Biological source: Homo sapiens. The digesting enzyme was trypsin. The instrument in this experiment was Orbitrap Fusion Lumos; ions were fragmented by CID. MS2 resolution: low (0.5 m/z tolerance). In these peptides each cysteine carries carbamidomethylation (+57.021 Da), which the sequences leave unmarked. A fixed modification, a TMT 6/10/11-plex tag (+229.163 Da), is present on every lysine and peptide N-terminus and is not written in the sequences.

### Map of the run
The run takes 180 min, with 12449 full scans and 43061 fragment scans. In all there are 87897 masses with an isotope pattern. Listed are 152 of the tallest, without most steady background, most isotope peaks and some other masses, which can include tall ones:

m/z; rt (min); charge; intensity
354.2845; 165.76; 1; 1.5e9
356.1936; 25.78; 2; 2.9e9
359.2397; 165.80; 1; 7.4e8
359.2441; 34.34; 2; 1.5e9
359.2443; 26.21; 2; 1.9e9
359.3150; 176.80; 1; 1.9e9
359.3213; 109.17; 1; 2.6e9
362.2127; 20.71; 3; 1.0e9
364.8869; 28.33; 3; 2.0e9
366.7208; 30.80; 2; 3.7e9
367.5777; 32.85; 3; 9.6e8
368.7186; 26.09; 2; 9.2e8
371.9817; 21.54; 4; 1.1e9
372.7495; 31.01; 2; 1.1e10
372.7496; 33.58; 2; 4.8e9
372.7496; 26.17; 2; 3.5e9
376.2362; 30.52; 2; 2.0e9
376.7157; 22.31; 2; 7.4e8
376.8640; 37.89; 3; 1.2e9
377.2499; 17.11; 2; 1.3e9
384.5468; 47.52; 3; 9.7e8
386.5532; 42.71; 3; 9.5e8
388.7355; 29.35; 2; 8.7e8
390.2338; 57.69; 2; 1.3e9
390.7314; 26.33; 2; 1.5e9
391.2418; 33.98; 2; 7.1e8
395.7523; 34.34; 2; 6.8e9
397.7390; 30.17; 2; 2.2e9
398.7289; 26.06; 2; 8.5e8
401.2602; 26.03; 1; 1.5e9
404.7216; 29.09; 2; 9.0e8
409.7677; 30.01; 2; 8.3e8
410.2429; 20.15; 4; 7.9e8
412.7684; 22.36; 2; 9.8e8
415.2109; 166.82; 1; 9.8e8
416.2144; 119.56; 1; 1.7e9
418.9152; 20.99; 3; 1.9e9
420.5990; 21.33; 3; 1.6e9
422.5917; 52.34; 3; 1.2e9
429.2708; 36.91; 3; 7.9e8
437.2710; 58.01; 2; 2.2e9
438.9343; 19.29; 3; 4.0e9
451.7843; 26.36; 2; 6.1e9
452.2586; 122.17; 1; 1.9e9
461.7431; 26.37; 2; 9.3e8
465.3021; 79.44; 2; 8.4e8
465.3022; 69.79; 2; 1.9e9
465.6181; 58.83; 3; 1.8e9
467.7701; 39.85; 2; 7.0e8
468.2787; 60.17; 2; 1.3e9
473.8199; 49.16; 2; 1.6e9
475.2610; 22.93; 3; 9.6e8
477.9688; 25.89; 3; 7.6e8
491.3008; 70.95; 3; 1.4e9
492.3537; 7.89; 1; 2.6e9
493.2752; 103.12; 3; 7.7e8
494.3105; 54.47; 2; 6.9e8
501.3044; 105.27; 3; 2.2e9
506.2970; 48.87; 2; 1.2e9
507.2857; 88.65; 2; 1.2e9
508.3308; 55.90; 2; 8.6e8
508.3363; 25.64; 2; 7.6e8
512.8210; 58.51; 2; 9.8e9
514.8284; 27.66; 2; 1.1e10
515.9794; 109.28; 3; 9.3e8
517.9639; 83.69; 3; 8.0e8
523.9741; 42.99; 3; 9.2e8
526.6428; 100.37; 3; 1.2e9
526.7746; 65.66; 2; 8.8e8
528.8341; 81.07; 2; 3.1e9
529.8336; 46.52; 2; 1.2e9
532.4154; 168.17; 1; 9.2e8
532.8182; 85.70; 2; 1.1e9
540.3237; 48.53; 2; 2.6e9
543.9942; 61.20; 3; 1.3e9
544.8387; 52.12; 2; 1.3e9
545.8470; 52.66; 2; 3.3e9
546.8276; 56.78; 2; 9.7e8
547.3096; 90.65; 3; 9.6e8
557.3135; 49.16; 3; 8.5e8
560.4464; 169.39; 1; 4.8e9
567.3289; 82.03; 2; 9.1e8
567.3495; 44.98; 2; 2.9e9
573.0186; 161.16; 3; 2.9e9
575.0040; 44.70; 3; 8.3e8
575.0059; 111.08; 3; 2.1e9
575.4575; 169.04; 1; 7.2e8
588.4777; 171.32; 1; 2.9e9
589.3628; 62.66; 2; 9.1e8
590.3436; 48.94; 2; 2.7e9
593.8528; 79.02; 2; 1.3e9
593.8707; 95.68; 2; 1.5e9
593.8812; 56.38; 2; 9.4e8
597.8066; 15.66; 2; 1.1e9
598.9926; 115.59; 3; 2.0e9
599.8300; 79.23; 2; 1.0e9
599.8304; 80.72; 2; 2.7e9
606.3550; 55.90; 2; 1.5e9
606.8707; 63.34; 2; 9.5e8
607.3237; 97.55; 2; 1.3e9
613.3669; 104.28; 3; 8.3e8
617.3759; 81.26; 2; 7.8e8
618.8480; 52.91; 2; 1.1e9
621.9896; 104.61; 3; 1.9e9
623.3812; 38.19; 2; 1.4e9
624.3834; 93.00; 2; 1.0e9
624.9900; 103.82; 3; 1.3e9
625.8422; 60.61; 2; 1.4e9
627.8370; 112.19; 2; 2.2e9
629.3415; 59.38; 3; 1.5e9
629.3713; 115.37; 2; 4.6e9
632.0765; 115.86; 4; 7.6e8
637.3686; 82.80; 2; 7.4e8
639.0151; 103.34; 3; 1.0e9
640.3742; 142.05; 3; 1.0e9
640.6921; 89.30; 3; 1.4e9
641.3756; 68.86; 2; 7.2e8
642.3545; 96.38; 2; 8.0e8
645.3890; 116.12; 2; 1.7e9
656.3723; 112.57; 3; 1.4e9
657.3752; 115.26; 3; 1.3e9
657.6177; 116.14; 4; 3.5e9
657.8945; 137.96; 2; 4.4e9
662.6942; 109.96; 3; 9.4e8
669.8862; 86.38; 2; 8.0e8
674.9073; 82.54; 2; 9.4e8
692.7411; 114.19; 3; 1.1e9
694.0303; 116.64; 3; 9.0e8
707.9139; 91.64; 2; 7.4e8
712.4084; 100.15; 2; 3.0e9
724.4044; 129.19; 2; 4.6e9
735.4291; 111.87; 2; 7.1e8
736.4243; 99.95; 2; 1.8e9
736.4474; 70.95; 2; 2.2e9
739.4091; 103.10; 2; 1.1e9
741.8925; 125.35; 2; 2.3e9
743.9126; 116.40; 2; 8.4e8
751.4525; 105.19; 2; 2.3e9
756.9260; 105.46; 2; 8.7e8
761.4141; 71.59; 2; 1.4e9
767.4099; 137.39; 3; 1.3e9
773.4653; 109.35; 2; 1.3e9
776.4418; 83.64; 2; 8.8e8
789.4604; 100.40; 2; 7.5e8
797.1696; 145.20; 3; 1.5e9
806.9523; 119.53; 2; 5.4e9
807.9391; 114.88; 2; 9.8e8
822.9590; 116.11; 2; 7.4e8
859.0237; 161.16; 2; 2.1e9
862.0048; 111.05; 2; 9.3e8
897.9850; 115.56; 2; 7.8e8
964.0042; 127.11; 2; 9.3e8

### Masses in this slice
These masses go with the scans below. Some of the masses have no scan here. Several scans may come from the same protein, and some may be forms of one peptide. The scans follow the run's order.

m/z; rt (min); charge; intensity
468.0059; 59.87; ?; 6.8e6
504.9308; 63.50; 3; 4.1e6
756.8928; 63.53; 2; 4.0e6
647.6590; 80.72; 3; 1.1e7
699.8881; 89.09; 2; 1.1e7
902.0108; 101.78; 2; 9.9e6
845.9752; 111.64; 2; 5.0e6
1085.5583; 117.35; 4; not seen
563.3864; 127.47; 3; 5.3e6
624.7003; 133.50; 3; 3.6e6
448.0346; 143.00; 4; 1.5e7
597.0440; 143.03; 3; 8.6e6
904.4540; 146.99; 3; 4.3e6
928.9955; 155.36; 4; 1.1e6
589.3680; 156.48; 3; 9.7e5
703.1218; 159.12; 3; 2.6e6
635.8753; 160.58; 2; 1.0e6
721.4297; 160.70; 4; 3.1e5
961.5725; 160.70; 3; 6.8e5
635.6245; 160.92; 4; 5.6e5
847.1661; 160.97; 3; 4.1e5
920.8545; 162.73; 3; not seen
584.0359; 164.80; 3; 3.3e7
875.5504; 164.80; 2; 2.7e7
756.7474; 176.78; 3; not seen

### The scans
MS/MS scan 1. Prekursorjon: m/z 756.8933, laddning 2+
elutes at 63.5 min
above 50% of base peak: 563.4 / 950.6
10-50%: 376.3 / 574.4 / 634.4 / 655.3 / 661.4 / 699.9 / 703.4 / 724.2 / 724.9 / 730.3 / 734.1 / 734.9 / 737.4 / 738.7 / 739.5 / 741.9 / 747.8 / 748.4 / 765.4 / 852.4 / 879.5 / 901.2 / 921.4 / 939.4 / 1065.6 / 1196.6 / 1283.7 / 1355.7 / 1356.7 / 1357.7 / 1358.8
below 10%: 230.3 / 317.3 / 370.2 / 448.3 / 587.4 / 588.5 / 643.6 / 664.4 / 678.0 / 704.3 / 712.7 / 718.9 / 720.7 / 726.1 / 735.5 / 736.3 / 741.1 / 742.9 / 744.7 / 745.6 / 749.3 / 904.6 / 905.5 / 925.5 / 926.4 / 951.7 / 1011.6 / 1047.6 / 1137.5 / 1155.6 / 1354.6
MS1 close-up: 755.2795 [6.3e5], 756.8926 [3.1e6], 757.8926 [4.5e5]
Sequences that fit:
* SMDAMSSPTK | 0.99
Protein: Microtubule-actin cross-linking factor 1, isoforms 1/2/3/4/5 (MACF1, Q9UPN3)
What each peak is: {"317.3": "b1+", "376.3": "y1+", "448.3": "b2+", "563.4": "b3+", "574.4": "y3+", "634.4": "b4+", "643.6": "y4-H2O+", "661.4": "y4+", "737.4": "a5+", "747.8": "parent-H2O++", "765.4": "b5+", "852.4": "b6+", "879.5": "y6+", "921.4": "b7-H2O+", "939.4": "b7+", "950.6": "y7+", "951.7": "y7+ M+1", "1047.6": "y8-H2O+", "1065.6": "y8+", "1137.5": "b9+", "1196.6": "y9+"}

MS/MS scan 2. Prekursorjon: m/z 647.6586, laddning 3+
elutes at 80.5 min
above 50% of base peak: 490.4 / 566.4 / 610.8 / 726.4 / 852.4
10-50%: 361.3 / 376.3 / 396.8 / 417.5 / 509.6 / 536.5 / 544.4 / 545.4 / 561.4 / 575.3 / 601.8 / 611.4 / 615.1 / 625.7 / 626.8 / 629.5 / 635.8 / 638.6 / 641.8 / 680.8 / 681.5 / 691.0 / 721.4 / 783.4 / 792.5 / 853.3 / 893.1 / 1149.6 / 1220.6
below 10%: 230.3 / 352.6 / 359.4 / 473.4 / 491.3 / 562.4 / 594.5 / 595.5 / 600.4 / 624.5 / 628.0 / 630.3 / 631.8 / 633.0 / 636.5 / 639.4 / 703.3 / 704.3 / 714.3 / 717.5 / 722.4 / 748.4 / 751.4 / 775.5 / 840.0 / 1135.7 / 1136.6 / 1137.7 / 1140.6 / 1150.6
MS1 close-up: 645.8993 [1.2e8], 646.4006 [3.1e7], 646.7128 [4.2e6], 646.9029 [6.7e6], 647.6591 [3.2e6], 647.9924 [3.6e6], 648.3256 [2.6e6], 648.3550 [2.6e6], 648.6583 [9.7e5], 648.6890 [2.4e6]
Sequences that fit:
* CMETTPSLACANK | 0.99
Protein: S-adenosyl-L-methionine-dependent tRNA 4-demethylwyosine synthase TYW1B (TYW1B, Q6NUM6) (or a close relative)
What each peak is: {"359.4": "y1-NH3+", "361.3": "y4++", "376.3": "y1+", "396.8": "y5++", "490.4": "y2+", "491.3": "y2+ M+1", "536.5": "y8-H2O++", "544.4": "y3-NH3+", "545.4": "y8++", "561.4": "y3+", "562.4": "y3+ M+1", "566.4": "b8-H2O++", "575.3": "b8++", "610.8": "b9++", "641.8": "parent-H2O+++", "691.0": "b10++", "703.3": "y4-H2O+", "717.5": "b11-H2O++", "721.4": "y4+", "722.4": "y4+ M+1", "726.4": "b11++", "751.4": "b4+", "775.5": "y5-NH3+", "783.4": "b12++", "792.5": "y5+", "852.4": "b5+", "853.3": "b5+ M+1", "1149.6": "b8+", "1150.6": "b8+ M+1", "1220.6": "b9+"}

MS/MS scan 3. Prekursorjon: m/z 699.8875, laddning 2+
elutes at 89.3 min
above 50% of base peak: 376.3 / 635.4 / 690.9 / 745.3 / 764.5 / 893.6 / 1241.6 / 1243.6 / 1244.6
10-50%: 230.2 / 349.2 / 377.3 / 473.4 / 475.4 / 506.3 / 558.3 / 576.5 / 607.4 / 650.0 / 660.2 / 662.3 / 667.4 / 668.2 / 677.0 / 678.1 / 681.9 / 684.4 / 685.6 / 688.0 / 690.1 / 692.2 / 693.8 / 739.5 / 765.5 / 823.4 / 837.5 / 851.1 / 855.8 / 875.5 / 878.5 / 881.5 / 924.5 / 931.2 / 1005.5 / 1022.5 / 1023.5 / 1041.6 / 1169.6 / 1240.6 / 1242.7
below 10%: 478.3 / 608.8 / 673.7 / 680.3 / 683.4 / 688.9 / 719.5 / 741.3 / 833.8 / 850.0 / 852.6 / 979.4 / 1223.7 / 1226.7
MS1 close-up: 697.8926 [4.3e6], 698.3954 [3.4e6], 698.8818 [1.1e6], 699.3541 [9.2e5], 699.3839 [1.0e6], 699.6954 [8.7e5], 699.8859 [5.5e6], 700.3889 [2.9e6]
Sequences that fit:
* FEEGMTVK | 0.99
Protein: S-adenosyl-L-methionine-dependent tRNA 4-demethylwyosine synthase TYW1B (TYW1B, Q6NUM6) (or a close relative)
What each peak is: {"349.2": "a1+", "376.3": "y1+", "377.3": "b1+", "475.4": "y2+", "478.3": "a2+", "506.3": "b2+", "576.5": "y3+", "607.4": "a3+", "635.4": "b3+", "690.9": "parent-H2O++", "764.5": "y5+", "765.5": "y5+ M+1", "823.4": "b5+", "875.5": "y6-H2O+", "893.6": "y6+", "924.5": "b6+", "1005.5": "b7-H2O+ or y7-NH3+", "1022.5": "y7+", "1023.5": "b7+"}

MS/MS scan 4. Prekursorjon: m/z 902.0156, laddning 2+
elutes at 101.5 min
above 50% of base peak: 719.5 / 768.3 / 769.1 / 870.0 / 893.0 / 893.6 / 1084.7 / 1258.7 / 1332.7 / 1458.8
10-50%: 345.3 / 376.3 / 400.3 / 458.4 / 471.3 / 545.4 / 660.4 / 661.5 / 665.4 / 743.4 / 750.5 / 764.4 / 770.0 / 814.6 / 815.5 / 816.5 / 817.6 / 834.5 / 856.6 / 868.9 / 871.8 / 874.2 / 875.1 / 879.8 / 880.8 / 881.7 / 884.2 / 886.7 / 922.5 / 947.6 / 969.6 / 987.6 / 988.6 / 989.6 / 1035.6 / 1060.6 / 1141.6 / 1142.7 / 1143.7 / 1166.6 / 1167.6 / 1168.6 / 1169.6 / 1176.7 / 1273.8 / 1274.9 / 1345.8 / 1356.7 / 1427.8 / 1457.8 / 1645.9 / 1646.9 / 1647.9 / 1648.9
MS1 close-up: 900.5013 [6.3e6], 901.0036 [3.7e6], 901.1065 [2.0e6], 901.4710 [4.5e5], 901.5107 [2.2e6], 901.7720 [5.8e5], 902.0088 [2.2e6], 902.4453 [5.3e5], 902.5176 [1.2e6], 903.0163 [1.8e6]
Sequences that fit:
* DLSPTLIDNSAAK | 0.99
Protein: CTTNBP2 N-terminal-like protein (CTTNBP2NL, Q9P2B4)
What each peak is: {"345.3": "b1+", "376.3": "y1+", "458.4": "b2+", "545.4": "b3+", "719.5": "y5+", "743.4": "b5+", "834.5": "y6+", "856.6": "b6+", "893.0": "parent-H2O++", "947.6": "y7+", "969.6": "b7+", "1060.6": "y8+", "1084.7": "b8+", "1143.7": "y9-H2O+", "1258.7": "y10+", "1345.8": "y11+", "1356.7": "b11+", "1427.8": "b12+", "1458.8": "y12+"}

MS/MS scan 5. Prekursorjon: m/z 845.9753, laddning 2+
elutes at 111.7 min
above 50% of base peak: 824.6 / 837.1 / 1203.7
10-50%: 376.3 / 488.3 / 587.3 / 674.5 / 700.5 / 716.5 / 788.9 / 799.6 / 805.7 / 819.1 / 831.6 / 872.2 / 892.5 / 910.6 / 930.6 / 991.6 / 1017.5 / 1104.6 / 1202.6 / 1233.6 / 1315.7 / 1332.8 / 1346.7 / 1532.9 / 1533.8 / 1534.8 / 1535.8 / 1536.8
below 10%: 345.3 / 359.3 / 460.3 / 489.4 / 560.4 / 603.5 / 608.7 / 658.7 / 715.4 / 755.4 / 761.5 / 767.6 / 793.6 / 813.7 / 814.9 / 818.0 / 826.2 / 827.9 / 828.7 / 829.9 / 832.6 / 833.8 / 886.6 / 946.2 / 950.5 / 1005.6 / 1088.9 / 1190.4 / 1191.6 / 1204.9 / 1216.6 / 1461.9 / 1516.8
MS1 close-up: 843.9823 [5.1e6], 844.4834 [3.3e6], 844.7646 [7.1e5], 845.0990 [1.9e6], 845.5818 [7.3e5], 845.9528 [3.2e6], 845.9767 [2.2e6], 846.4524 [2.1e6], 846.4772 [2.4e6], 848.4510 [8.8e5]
Sequences that fit:
* EEPTSIMNAIK | 0.99
Protein: PWWP domain-containing protein 2A (PWWP2A, Q96N64)
What each peak is: {"359.3": "b1+ or y1-NH3+", "376.3": "y1+", "460.3": "a2+", "488.3": "b2+", "489.4": "y2+", "560.4": "y3+", "674.5": "y4+", "755.4": "b5-H2O+", "837.1": "parent-H2O++", "886.6": "b6+", "1005.6": "y7+", "1017.5": "b7+", "1202.6": "b9+", "1203.7": "y9+", "1204.9": "y9+ M+1", "1315.7": "b10+", "1332.8": "y10+"}

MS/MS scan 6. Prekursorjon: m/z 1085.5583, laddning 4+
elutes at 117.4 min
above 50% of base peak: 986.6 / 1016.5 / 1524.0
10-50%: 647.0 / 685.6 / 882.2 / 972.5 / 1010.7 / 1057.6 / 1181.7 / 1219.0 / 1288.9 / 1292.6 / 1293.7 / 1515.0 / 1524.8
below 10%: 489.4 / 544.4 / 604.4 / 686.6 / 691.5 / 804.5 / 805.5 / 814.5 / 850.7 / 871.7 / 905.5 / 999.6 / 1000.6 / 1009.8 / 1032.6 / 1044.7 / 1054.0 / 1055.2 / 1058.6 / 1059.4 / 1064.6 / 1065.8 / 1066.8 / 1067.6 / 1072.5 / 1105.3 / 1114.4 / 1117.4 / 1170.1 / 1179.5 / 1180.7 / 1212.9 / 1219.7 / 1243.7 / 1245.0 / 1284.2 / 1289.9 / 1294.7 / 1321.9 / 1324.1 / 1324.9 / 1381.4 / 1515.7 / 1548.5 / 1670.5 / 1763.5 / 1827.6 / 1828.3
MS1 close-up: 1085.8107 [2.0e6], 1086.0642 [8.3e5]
Sequences that fit:
* NAEFLTCNIPTSNASNNMVTTEKVEN[Deamidated]GQEPVIK as its M+1 isotope | 0.85
* something unlisted | 0.15
Protein: Double-stranded RNA-specific adenosine deaminase (ADAR, P55265)
What each peak is: {"489.4": "y2+", "544.4": "b3+", "647.0": "b9++", "685.6": "y4+", "686.6": "y4+ M+1", "691.5": "b4+", "804.5": "b5+", "805.5": "b5+ M+1", "814.5": "y5+", "850.7": "y11++", "882.2": "b14++", "905.5": "b6+", "999.6": "y7+", "1000.6": "y7+ M+1", "1016.5": "y24+++", "1065.8": "y15++", "1105.3": "b18++", "1179.5": "b8+", "1180.7": "b8+ M+1", "1243.7": "y9+", "1288.9": "y19++", "1292.6": "b9+", "1293.7": "b9+ M+1", "1381.4": "y21++", "1515.0": "y24-H2O++", "1524.0": "y24++", "1548.5": "b24++", "1670.5": "b26++", "1827.6": "b29++"}

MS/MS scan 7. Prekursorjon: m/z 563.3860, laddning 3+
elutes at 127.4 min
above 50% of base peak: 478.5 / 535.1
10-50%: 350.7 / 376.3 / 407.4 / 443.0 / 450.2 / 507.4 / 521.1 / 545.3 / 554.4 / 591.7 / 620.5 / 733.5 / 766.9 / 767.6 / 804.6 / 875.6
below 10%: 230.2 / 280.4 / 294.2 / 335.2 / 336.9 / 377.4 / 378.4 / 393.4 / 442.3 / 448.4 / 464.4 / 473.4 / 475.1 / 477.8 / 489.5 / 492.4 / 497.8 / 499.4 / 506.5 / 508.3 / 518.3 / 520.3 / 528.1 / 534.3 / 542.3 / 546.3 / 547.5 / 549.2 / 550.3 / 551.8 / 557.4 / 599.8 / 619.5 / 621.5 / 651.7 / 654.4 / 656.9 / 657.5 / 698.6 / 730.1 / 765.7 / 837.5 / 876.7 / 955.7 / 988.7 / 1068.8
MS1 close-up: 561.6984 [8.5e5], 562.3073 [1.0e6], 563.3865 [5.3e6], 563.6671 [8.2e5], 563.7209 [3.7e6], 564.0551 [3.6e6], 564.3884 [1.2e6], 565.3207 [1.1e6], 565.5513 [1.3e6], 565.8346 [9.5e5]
Sequences that fit:
* KILAAIIMK | 0.99
Protein: Double-stranded RNA-specific adenosine deaminase (ADAR, P55265)
What each peak is: {"350.7": "b2++", "376.3": "y1+", "377.4": "y1+ M+1", "407.4": "b3++", "443.0": "b4++", "478.5": "b5++", "507.4": "y2+", "508.3": "y2+ M+1", "535.1": "b6++", "591.7": "b7++", "620.5": "y3+", "621.5": "y3+ M+1", "733.5": "y4+", "804.6": "y5+", "875.6": "y6+", "876.7": "y6+ M+1", "955.7": "b5+", "988.7": "y7+", "1068.8": "b6+"}

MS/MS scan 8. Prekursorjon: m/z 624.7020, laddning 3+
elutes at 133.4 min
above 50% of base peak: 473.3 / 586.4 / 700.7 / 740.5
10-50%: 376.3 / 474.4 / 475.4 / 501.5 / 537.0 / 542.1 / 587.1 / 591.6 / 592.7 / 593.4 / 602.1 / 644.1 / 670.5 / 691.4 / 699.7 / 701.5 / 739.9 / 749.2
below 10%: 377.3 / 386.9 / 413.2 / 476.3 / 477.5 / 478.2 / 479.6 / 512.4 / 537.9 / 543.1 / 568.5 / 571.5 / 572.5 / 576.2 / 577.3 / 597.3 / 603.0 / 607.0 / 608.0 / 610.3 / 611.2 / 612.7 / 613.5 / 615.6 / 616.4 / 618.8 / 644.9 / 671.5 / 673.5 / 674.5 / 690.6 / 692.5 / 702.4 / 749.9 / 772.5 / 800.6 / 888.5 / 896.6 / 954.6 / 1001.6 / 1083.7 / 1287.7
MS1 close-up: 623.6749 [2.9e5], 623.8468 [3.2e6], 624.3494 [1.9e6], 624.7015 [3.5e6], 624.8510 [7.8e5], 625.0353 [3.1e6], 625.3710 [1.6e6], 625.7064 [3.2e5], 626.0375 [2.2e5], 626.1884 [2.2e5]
Sequences that fit:
* SSEIEILAVDLPK | 0.20
* NELSGALTGLTRVRR | 0.15
* something unlisted | 0.65
More than one sequence is compatible with the scan.
What each peak is for the leading candidate: {"376.3": "y1+", "377.3": "y1+ M+1", "473.3": "y2+", "474.4": "y2+ M+1", "501.5": "b7++", "537.0": "b8++", "568.5": "y3-H2O+", "586.4": "y3+ or b9++", "644.1": "b10++", "670.5": "y10++", "691.4": "b11-H2O++", "700.7": "b11++", "739.9": "b12-H2O++", "749.2": "b12++", "800.6": "y5+", "888.5": "b6+", "1001.6": "b7+"}

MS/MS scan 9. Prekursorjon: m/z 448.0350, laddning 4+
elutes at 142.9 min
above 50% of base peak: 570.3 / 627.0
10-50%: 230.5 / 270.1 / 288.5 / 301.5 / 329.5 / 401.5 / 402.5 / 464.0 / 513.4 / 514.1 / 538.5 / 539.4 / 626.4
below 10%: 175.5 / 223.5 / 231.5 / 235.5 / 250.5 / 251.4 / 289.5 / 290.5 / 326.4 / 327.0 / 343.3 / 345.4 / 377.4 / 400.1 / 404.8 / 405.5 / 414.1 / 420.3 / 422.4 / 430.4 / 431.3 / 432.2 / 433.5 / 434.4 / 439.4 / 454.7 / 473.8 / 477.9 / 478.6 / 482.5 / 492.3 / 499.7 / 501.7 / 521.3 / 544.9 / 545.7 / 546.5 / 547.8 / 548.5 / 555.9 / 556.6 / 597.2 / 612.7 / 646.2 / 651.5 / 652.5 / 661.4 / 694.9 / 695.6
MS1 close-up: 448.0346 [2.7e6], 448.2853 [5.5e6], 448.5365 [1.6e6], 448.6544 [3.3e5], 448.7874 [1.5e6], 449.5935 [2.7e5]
Sequences that fit:
* IRPVMQALLHIIR | 0.99
Protein: Importin-7 (IPO7, O95373)
What each peak is: {"288.5": "y2+", "401.5": "y3+", "402.5": "y3+ M+1", "464.0": "b10+++", "477.9": "b6++", "499.7": "b2+", "513.4": "b7++", "538.5": "y4+", "539.4": "y4+ M+1", "570.3": "b8++", "626.4": "b9++", "646.2": "y11++", "651.5": "y5+", "652.5": "y5+ M+1", "695.6": "b4+"}

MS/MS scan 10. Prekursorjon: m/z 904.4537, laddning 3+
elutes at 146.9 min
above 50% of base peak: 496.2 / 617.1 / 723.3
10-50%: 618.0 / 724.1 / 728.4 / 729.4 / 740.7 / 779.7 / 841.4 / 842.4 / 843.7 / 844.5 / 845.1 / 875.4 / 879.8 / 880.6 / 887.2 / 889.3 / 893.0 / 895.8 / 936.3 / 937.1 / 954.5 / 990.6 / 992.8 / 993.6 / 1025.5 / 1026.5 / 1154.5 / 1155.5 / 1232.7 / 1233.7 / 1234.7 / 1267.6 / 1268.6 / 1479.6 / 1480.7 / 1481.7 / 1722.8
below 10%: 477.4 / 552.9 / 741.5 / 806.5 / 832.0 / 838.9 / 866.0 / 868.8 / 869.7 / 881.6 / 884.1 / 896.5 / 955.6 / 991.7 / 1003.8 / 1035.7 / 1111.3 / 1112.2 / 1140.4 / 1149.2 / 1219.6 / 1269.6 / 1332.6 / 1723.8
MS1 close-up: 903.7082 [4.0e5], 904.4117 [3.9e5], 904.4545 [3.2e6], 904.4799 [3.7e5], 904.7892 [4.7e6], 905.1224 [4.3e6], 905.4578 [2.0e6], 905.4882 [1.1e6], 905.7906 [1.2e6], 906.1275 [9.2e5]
Sequences that fit: unassigned

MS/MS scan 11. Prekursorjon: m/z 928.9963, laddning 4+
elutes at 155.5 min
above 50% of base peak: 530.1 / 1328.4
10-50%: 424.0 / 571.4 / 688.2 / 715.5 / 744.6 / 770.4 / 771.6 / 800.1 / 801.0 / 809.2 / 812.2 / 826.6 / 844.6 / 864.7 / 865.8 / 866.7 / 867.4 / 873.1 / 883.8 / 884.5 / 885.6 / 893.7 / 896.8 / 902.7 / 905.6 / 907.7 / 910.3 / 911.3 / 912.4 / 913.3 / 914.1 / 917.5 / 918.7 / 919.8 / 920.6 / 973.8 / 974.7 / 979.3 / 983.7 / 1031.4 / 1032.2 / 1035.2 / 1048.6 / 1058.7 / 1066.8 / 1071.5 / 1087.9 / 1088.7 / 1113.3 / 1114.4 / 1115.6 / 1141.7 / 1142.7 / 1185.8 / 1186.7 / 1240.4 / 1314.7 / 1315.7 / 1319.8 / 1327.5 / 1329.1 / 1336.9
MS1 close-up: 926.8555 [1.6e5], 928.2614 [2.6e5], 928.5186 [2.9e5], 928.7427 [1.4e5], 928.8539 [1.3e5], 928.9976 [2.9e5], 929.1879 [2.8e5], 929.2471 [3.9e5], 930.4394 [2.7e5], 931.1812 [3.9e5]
Sequences that fit:
* LIDWLEDAESHLDSELEISNDPDKIK as its M+1 isotope | 0.98
Protein: Microtubule-actin cross-linking factor 1, isoforms 1/2/3/4/5 (MACF1, Q9UPN3)
What each peak is: {"424.0": "y3++", "530.1": "y5++", "571.4": "b3+", "744.6": "y9++", "826.6": "b12++", "865.8": "y11++", "918.7": "b14-H2O++", "973.8": "y13++", "1031.4": "y14++", "1048.6": "b16++", "1058.7": "y5+", "1087.9": "y15++", "1113.3": "b17++", "1185.8": "b8+", "1314.7": "b9+"}

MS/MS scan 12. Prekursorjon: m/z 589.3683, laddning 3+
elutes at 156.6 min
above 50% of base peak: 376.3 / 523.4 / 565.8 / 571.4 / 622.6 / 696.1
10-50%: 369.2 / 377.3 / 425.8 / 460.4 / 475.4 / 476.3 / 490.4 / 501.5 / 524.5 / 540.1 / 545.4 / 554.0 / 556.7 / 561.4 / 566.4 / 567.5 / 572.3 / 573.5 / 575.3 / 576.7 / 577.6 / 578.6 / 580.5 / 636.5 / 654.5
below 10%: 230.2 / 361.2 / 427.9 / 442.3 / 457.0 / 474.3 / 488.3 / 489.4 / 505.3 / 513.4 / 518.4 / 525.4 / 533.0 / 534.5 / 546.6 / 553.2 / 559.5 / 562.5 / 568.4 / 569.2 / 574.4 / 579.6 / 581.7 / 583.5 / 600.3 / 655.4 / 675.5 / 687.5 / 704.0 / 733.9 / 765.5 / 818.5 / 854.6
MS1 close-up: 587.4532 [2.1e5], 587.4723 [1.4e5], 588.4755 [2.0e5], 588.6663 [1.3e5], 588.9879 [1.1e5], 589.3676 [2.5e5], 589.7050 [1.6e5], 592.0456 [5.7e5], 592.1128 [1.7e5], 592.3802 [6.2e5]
Sequences that fit:
* LVIVSLM[Oxidation]ELFK | 0.99
Protein: Nucleolar complex protein 3 homolog (NOC3L, Q8WTT2)
What each peak is: {"376.3": "y1+", "377.3": "y1+ M+1", "427.9": "b6++", "442.3": "b2+", "457.0": "y5++", "501.5": "b7++", "513.4": "y6++", "523.4": "y2+", "524.5": "y2+ M+1", "565.8": "b8++", "622.6": "b9++", "636.5": "y3+", "654.5": "b4+", "655.4": "b4+ M+1", "696.1": "b10++", "765.5": "y4+", "854.6": "b6+"}

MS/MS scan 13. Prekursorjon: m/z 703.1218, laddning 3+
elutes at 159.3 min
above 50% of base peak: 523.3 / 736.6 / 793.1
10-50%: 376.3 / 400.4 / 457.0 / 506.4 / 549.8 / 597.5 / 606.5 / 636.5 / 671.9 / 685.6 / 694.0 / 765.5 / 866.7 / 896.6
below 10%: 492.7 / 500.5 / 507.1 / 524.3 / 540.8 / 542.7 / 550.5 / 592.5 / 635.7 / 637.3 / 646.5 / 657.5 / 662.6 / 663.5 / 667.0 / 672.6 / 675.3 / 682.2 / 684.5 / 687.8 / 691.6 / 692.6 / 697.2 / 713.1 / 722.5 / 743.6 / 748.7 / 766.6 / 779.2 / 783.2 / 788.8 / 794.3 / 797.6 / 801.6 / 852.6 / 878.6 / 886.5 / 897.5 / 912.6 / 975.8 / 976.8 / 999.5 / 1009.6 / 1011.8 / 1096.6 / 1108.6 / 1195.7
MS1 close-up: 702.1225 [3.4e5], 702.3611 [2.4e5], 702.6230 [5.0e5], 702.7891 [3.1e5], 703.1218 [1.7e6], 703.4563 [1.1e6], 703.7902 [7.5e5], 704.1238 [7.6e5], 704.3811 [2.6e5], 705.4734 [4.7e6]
Against scan 12, this peptide measures about 341.26 Da heavier. The peaks in common include that scan's y1+, y2+, y3+ and y4+. Moved by the same mass, divided by the ion's charge: that scan's b7++ to 671.9 (b8++ here), b8++ to 736.6 (b9++ here), b9++ to 793.1 (b10++ here), b10++ to 866.7 (b11++ here).
Sequences that fit:
* KLVIVSLMELFK | 0.99
Protein: Nucleolar complex protein 3 homolog (NOC3L, Q8WTT2)
What each peak is: {"376.3": "y1+", "400.4": "b3++", "457.0": "b4++", "506.4": "y2-NH3+ or b5++", "523.3": "y2+", "524.3": "y2+ M+1", "549.8": "b6++", "597.5": "b7-H2O++", "606.5": "b7++", "636.5": "y3+", "637.3": "y3+ M+1", "671.9": "b8++", "672.6": "a2+", "736.6": "b9++", "765.5": "y4+", "766.6": "y4+ M+1", "793.1": "b10++", "866.7": "b11++", "878.6": "y5-H2O+", "896.6": "y5+", "897.5": "y5+ M+1", "912.6": "b4+", "1009.6": "y6+", "1011.8": "b5+", "1096.6": "y7+", "1195.7": "y8+"}

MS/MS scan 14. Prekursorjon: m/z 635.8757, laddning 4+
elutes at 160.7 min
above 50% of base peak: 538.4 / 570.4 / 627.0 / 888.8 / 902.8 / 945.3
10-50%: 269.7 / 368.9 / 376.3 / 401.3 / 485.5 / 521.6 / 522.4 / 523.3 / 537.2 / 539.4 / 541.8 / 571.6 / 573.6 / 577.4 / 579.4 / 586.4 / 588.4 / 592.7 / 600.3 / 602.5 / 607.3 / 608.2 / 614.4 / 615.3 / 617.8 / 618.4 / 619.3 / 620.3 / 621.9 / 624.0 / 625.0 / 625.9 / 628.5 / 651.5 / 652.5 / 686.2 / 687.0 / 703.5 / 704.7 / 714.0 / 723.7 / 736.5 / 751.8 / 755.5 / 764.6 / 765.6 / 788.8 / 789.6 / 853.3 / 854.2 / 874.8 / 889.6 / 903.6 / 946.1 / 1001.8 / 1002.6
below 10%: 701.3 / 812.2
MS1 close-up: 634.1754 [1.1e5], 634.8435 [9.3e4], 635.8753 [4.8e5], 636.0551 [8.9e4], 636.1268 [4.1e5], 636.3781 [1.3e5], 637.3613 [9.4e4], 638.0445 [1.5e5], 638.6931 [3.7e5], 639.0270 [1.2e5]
Sequences that fit:
* EYITPFIRPVMQALLHIIR as its M+1 isotope | 0.99
Protein: Importin-7 (IPO7, O95373)
What each peak is: {"401.3": "y3+", "522.4": "b2+", "523.3": "b2+ M+1", "538.4": "y4+", "539.4": "y4+ M+1", "602.5": "y15+++", "651.5": "y5+", "652.5": "y5+ M+1", "714.0": "b16+++", "723.7": "b10++", "736.5": "b4+", "764.6": "y6+", "853.3": "b12++", "888.8": "b13++", "902.8": "y15++", "945.3": "b14++", "1001.8": "b15++"}

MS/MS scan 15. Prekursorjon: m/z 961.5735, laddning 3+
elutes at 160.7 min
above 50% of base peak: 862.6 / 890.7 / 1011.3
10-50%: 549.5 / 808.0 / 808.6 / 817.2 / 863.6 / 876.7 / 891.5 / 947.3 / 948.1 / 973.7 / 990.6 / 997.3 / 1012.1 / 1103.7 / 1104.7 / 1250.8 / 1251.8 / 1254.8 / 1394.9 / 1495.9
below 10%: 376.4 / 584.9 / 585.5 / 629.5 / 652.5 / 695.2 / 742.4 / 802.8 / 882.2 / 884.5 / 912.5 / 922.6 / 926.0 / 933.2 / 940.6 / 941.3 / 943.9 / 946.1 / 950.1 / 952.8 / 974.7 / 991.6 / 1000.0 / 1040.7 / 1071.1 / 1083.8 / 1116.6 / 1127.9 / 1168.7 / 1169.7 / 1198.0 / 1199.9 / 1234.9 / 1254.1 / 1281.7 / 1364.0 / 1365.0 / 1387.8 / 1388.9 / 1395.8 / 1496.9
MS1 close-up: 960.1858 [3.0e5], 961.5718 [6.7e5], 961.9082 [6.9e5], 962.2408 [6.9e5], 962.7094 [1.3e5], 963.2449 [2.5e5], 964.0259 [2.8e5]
Sequences that fit:
* WNVLGLQGALLTHFLQPIYLK | 0.99
Protein: Double-stranded RNA-specific adenosine deaminase (ADAR, P55265)
What each peak is: {"376.4": "y1+", "549.5": "b8++", "629.5": "b3+", "652.5": "y3+", "742.4": "b4+", "808.0": "b13-H2O++", "817.2": "b13++", "862.6": "y5+", "863.6": "y5+ M+1", "890.7": "b14++", "912.5": "b6+", "947.3": "b15++", "973.7": "y6-NH3+", "974.7": "y6-NH3+ M+1", "990.6": "y6+", "991.6": "y6+ M+1", "1011.3": "b16++", "1040.7": "b7+", "1071.1": "y17++", "1103.7": "y7+", "1104.7": "y7+ M+1", "1127.9": "y18++", "1168.7": "b9+", "1169.7": "b9+ M+1", "1198.0": "b19++", "1250.8": "y8+", "1251.8": "y8+ M+1", "1281.7": "b10+", "1387.8": "y9+", "1388.9": "y9+ M+1", "1394.9": "b11+", "1395.8": "b11+ M+1", "1495.9": "b12+", "1496.9": "b12+ M+1"}

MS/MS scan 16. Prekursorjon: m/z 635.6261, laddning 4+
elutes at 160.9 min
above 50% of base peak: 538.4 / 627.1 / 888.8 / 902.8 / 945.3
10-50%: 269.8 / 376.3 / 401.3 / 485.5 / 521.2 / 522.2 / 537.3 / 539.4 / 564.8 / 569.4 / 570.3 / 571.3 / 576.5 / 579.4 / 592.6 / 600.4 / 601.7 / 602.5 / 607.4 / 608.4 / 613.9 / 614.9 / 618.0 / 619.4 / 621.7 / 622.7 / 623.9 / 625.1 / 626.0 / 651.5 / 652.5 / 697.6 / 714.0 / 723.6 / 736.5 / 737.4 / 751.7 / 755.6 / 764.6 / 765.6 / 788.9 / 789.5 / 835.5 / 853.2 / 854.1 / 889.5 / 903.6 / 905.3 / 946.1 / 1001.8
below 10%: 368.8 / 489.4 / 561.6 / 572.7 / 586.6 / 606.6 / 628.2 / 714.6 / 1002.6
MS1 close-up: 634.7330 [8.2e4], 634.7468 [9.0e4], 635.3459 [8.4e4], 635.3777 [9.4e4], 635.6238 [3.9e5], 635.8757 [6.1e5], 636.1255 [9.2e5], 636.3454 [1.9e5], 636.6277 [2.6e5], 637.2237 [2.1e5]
Against scan 9, this peptide measures about 750.36 Da heavier. Recurring here: that scan's y3+, y4+ and y5+. Moved by the same mass, divided by the ion's charge: that scan's b6++ to 853.2 (b12++ here), b7++ to 888.8 (b13++ here), b8++ to 945.3 (b14++ here), b9++ to 1001.8 (b15++ here).
Sequences that fit:
* EYITPFIRPVMQALLHIIR | 0.99
Protein: Importin-7 (IPO7, O95373)
What each peak is: {"401.3": "y3+", "522.2": "b2+", "538.4": "y4+", "539.4": "y4+ M+1", "602.5": "y15+++", "607.4": "a3+", "651.5": "y5+", "652.5": "y5+ M+1", "723.6": "b10++", "736.5": "b4+", "737.4": "b4+ M+1", "764.6": "y6+", "788.9": "b11++", "835.5": "y7+", "853.2": "b12++", "888.8": "b13++", "902.8": "y15++", "945.3": "b14++", "1001.8": "b15++"}

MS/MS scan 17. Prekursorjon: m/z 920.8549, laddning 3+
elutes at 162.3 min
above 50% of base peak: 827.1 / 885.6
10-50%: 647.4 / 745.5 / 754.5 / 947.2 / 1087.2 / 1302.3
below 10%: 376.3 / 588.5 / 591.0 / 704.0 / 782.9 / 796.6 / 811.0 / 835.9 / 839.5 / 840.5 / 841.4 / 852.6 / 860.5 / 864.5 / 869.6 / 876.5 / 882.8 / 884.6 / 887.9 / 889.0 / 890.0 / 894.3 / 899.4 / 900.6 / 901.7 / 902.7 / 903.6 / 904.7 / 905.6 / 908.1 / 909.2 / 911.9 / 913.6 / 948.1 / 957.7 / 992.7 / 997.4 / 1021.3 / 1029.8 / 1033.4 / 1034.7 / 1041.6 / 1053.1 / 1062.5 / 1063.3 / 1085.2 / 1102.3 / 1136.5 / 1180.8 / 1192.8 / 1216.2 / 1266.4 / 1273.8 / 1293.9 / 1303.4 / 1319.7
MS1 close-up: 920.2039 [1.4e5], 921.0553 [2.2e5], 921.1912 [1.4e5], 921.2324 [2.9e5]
Sequences that fit:
* FLFGGLAGMGATVFVQPLDLVK with a sodium ion in place of a proton (+21.982 Da); the site is not settled | 0.40
* something unlisted | 0.60
Protein: Mitochondrial 2-oxoglutarate/malate carrier protein (SLC25A11, Q02978), if the peptide is right
What each peak is: {"376.3": "y1+", "588.5": "y3+", "864.5": "b6+", "992.7": "b8+", "1087.2": "b19++", "1136.5": "y20++", "1180.8": "b10+", "1192.8": "y21++"}

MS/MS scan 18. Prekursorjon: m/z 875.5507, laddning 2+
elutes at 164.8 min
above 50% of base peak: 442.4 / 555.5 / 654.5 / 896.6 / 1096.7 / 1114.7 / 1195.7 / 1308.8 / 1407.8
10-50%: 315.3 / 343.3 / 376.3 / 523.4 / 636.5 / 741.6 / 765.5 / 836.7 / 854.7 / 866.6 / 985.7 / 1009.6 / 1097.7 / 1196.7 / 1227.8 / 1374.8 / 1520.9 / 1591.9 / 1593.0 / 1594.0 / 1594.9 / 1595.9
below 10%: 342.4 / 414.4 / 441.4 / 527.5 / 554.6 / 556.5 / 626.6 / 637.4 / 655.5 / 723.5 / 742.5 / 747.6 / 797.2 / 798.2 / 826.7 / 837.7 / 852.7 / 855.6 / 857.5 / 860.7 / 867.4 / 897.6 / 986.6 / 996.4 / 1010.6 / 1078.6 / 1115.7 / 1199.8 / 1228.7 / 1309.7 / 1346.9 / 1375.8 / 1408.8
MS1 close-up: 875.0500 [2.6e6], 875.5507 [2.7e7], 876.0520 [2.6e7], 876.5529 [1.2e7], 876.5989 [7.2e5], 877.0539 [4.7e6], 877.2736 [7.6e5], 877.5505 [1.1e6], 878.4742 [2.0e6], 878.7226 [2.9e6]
Compared with scan 12, the neutral mass is about 16.00 Da lighter. Shared peaks include scan 12's b2+, b4+, b6+, y1+, y2+, y3+ and y4+.
Sequences that fit:
* LVIVSLMELFK | 0.99
Protein: Nucleolar complex protein 3 homolog (NOC3L, Q8WTT2)
What each peak is: {"315.3": "a1+", "343.3": "b1+", "376.3": "y1+", "414.4": "a2+", "442.4": "b2+", "523.4": "y2+", "527.5": "a3+", "555.5": "b3+", "556.5": "b3+ M+1", "626.6": "a4+", "636.5": "y3+", "637.4": "y3+ M+1", "654.5": "b4+", "655.5": "b4+ M+1", "723.5": "b5-H2O+", "741.6": "b5+", "742.5": "b5+ M+1", "747.6": "y4-H2O+", "765.5": "y4+", "836.7": "b6-H2O+", "837.7": "b6-H2O+ M+1", "854.7": "b6+", "855.6": "b6+ M+1", "866.6": "parent-H2O++", "896.6": "y5+", "897.6": "y5+ M+1", "985.7": "b7+", "986.6": "b7+ M+1", "1009.6": "y6+", "1010.6": "y6+ M+1", "1078.6": "y7-H2O+", "1096.7": "y7+", "1097.7": "y7+ M+1", "1114.7": "b8+", "1115.7": "b8+ M+1", "1195.7": "y8+", "1196.7": "y8+ M+1", "1199.8": "a9+", "1227.8": "b9+", "1228.7": "b9+ M+1", "1308.8": "y9+", "1309.7": "y9+ M+1", "1346.9": "a10+", "1374.8": "b10+", "1375.8": "b10+ M+1", "1407.8": "y10+", "1408.8": "y10+ M+1"}

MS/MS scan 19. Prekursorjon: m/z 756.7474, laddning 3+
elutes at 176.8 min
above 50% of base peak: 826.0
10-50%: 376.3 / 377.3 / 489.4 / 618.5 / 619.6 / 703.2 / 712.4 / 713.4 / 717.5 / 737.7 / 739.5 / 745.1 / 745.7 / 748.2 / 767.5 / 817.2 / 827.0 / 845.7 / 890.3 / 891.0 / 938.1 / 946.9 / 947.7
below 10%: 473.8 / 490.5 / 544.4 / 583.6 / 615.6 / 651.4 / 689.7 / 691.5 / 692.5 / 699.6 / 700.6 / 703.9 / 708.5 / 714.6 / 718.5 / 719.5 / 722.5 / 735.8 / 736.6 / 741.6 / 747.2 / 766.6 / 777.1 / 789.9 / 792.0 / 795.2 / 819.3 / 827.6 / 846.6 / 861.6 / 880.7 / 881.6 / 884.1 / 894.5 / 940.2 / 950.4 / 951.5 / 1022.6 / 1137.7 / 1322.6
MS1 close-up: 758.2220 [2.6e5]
Sequences that fit: unidentified

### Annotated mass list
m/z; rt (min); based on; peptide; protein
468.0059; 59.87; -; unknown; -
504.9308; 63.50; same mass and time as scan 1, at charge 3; SMDAMSSPTK; MACF1
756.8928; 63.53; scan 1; SMDAMSSPTK; MACF1
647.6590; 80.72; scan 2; CMETTPSLACANK; TYW1B (or a close relative)
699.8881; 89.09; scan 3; FEEGMTVK; TYW1B (or a close relative)
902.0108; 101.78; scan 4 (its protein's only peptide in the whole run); DLSPTLIDNSAAK; CTTNBP2NL (rests on one peptide)
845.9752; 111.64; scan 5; EEPTSIMNAIK; PWWP2A
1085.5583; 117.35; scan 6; NAEFLTCNIPTSNASNNMVTTEKVEN[Deamidated]GQEPVIK as its M+1 isotope; ADAR
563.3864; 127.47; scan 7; KILAAIIMK; ADAR
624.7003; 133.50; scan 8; SSEIEILAVDLPK (only a guess); -
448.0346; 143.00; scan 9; IRPVMQALLHIIR; IPO7
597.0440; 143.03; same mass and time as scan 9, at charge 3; IRPVMQALLHIIR; IPO7
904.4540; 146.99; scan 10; unknown; -
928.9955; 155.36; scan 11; LIDWLEDAESHLDSELEISNDPDKIK as its M+1 isotope; MACF1
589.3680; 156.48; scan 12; LVIVSLM[Oxidation]ELFK; NOC3L
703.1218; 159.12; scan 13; KLVIVSLMELFK; NOC3L
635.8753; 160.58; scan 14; EYITPFIRPVMQALLHIIR as its M+1 isotope; IPO7
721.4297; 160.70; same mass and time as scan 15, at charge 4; WNVLGLQGALLTHFLQPIYLK; ADAR
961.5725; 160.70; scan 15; WNVLGLQGALLTHFLQPIYLK; ADAR
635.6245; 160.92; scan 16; EYITPFIRPVMQALLHIIR; IPO7
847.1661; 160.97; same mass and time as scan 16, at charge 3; EYITPFIRPVMQALLHIIR; IPO7
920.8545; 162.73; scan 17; FLFGGLAGMGATVFVQPLDLVK with a sodium ion in place of a proton (+21.982 Da); the site is not settled (only a guess); SLC25A11, if the peptide is right
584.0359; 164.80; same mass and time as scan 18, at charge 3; LVIVSLMELFK; NOC3L
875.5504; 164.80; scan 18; LVIVSLMELFK; NOC3L
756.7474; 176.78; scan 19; unknown; -

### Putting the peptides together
- Scans 1 and 11: 2 peptides of Microtubule-actin cross-linking factor 1, isoforms 1/2/3/4/5 (MACF1, Q9UPN3). These scans cover residues 4490-4499 and 6563-6588 of its 7388 residues.
- Scans 2 and 3: 2 peptides of S-adenosyl-L-methionine-dependent tRNA 4-demethylwyosine synthase TYW1B (TYW1B, Q6NUM6). These scans cover residues 343-355 and 407-414 of its 668 residues. Each could also come from a close relative.
- Scans 6, 7 and 15: 3 peptides of Double-stranded RNA-specific adenosine deaminase (ADAR, P55265). These scans cover residues 386-418, 867-875 and 1043-1063 of its 1226 residues.
- Scans 9, 14 and 16: 2 peptides of Importin-7 (IPO7, O95373). These scans cover residues 533-551 of its 1038 residues.
- Scans 12, 13 and 18: 2 peptides of Nucleolar complex protein 3 homolog (NOC3L, Q8WTT2). These scans cover residues 256-267 of its 800 residues.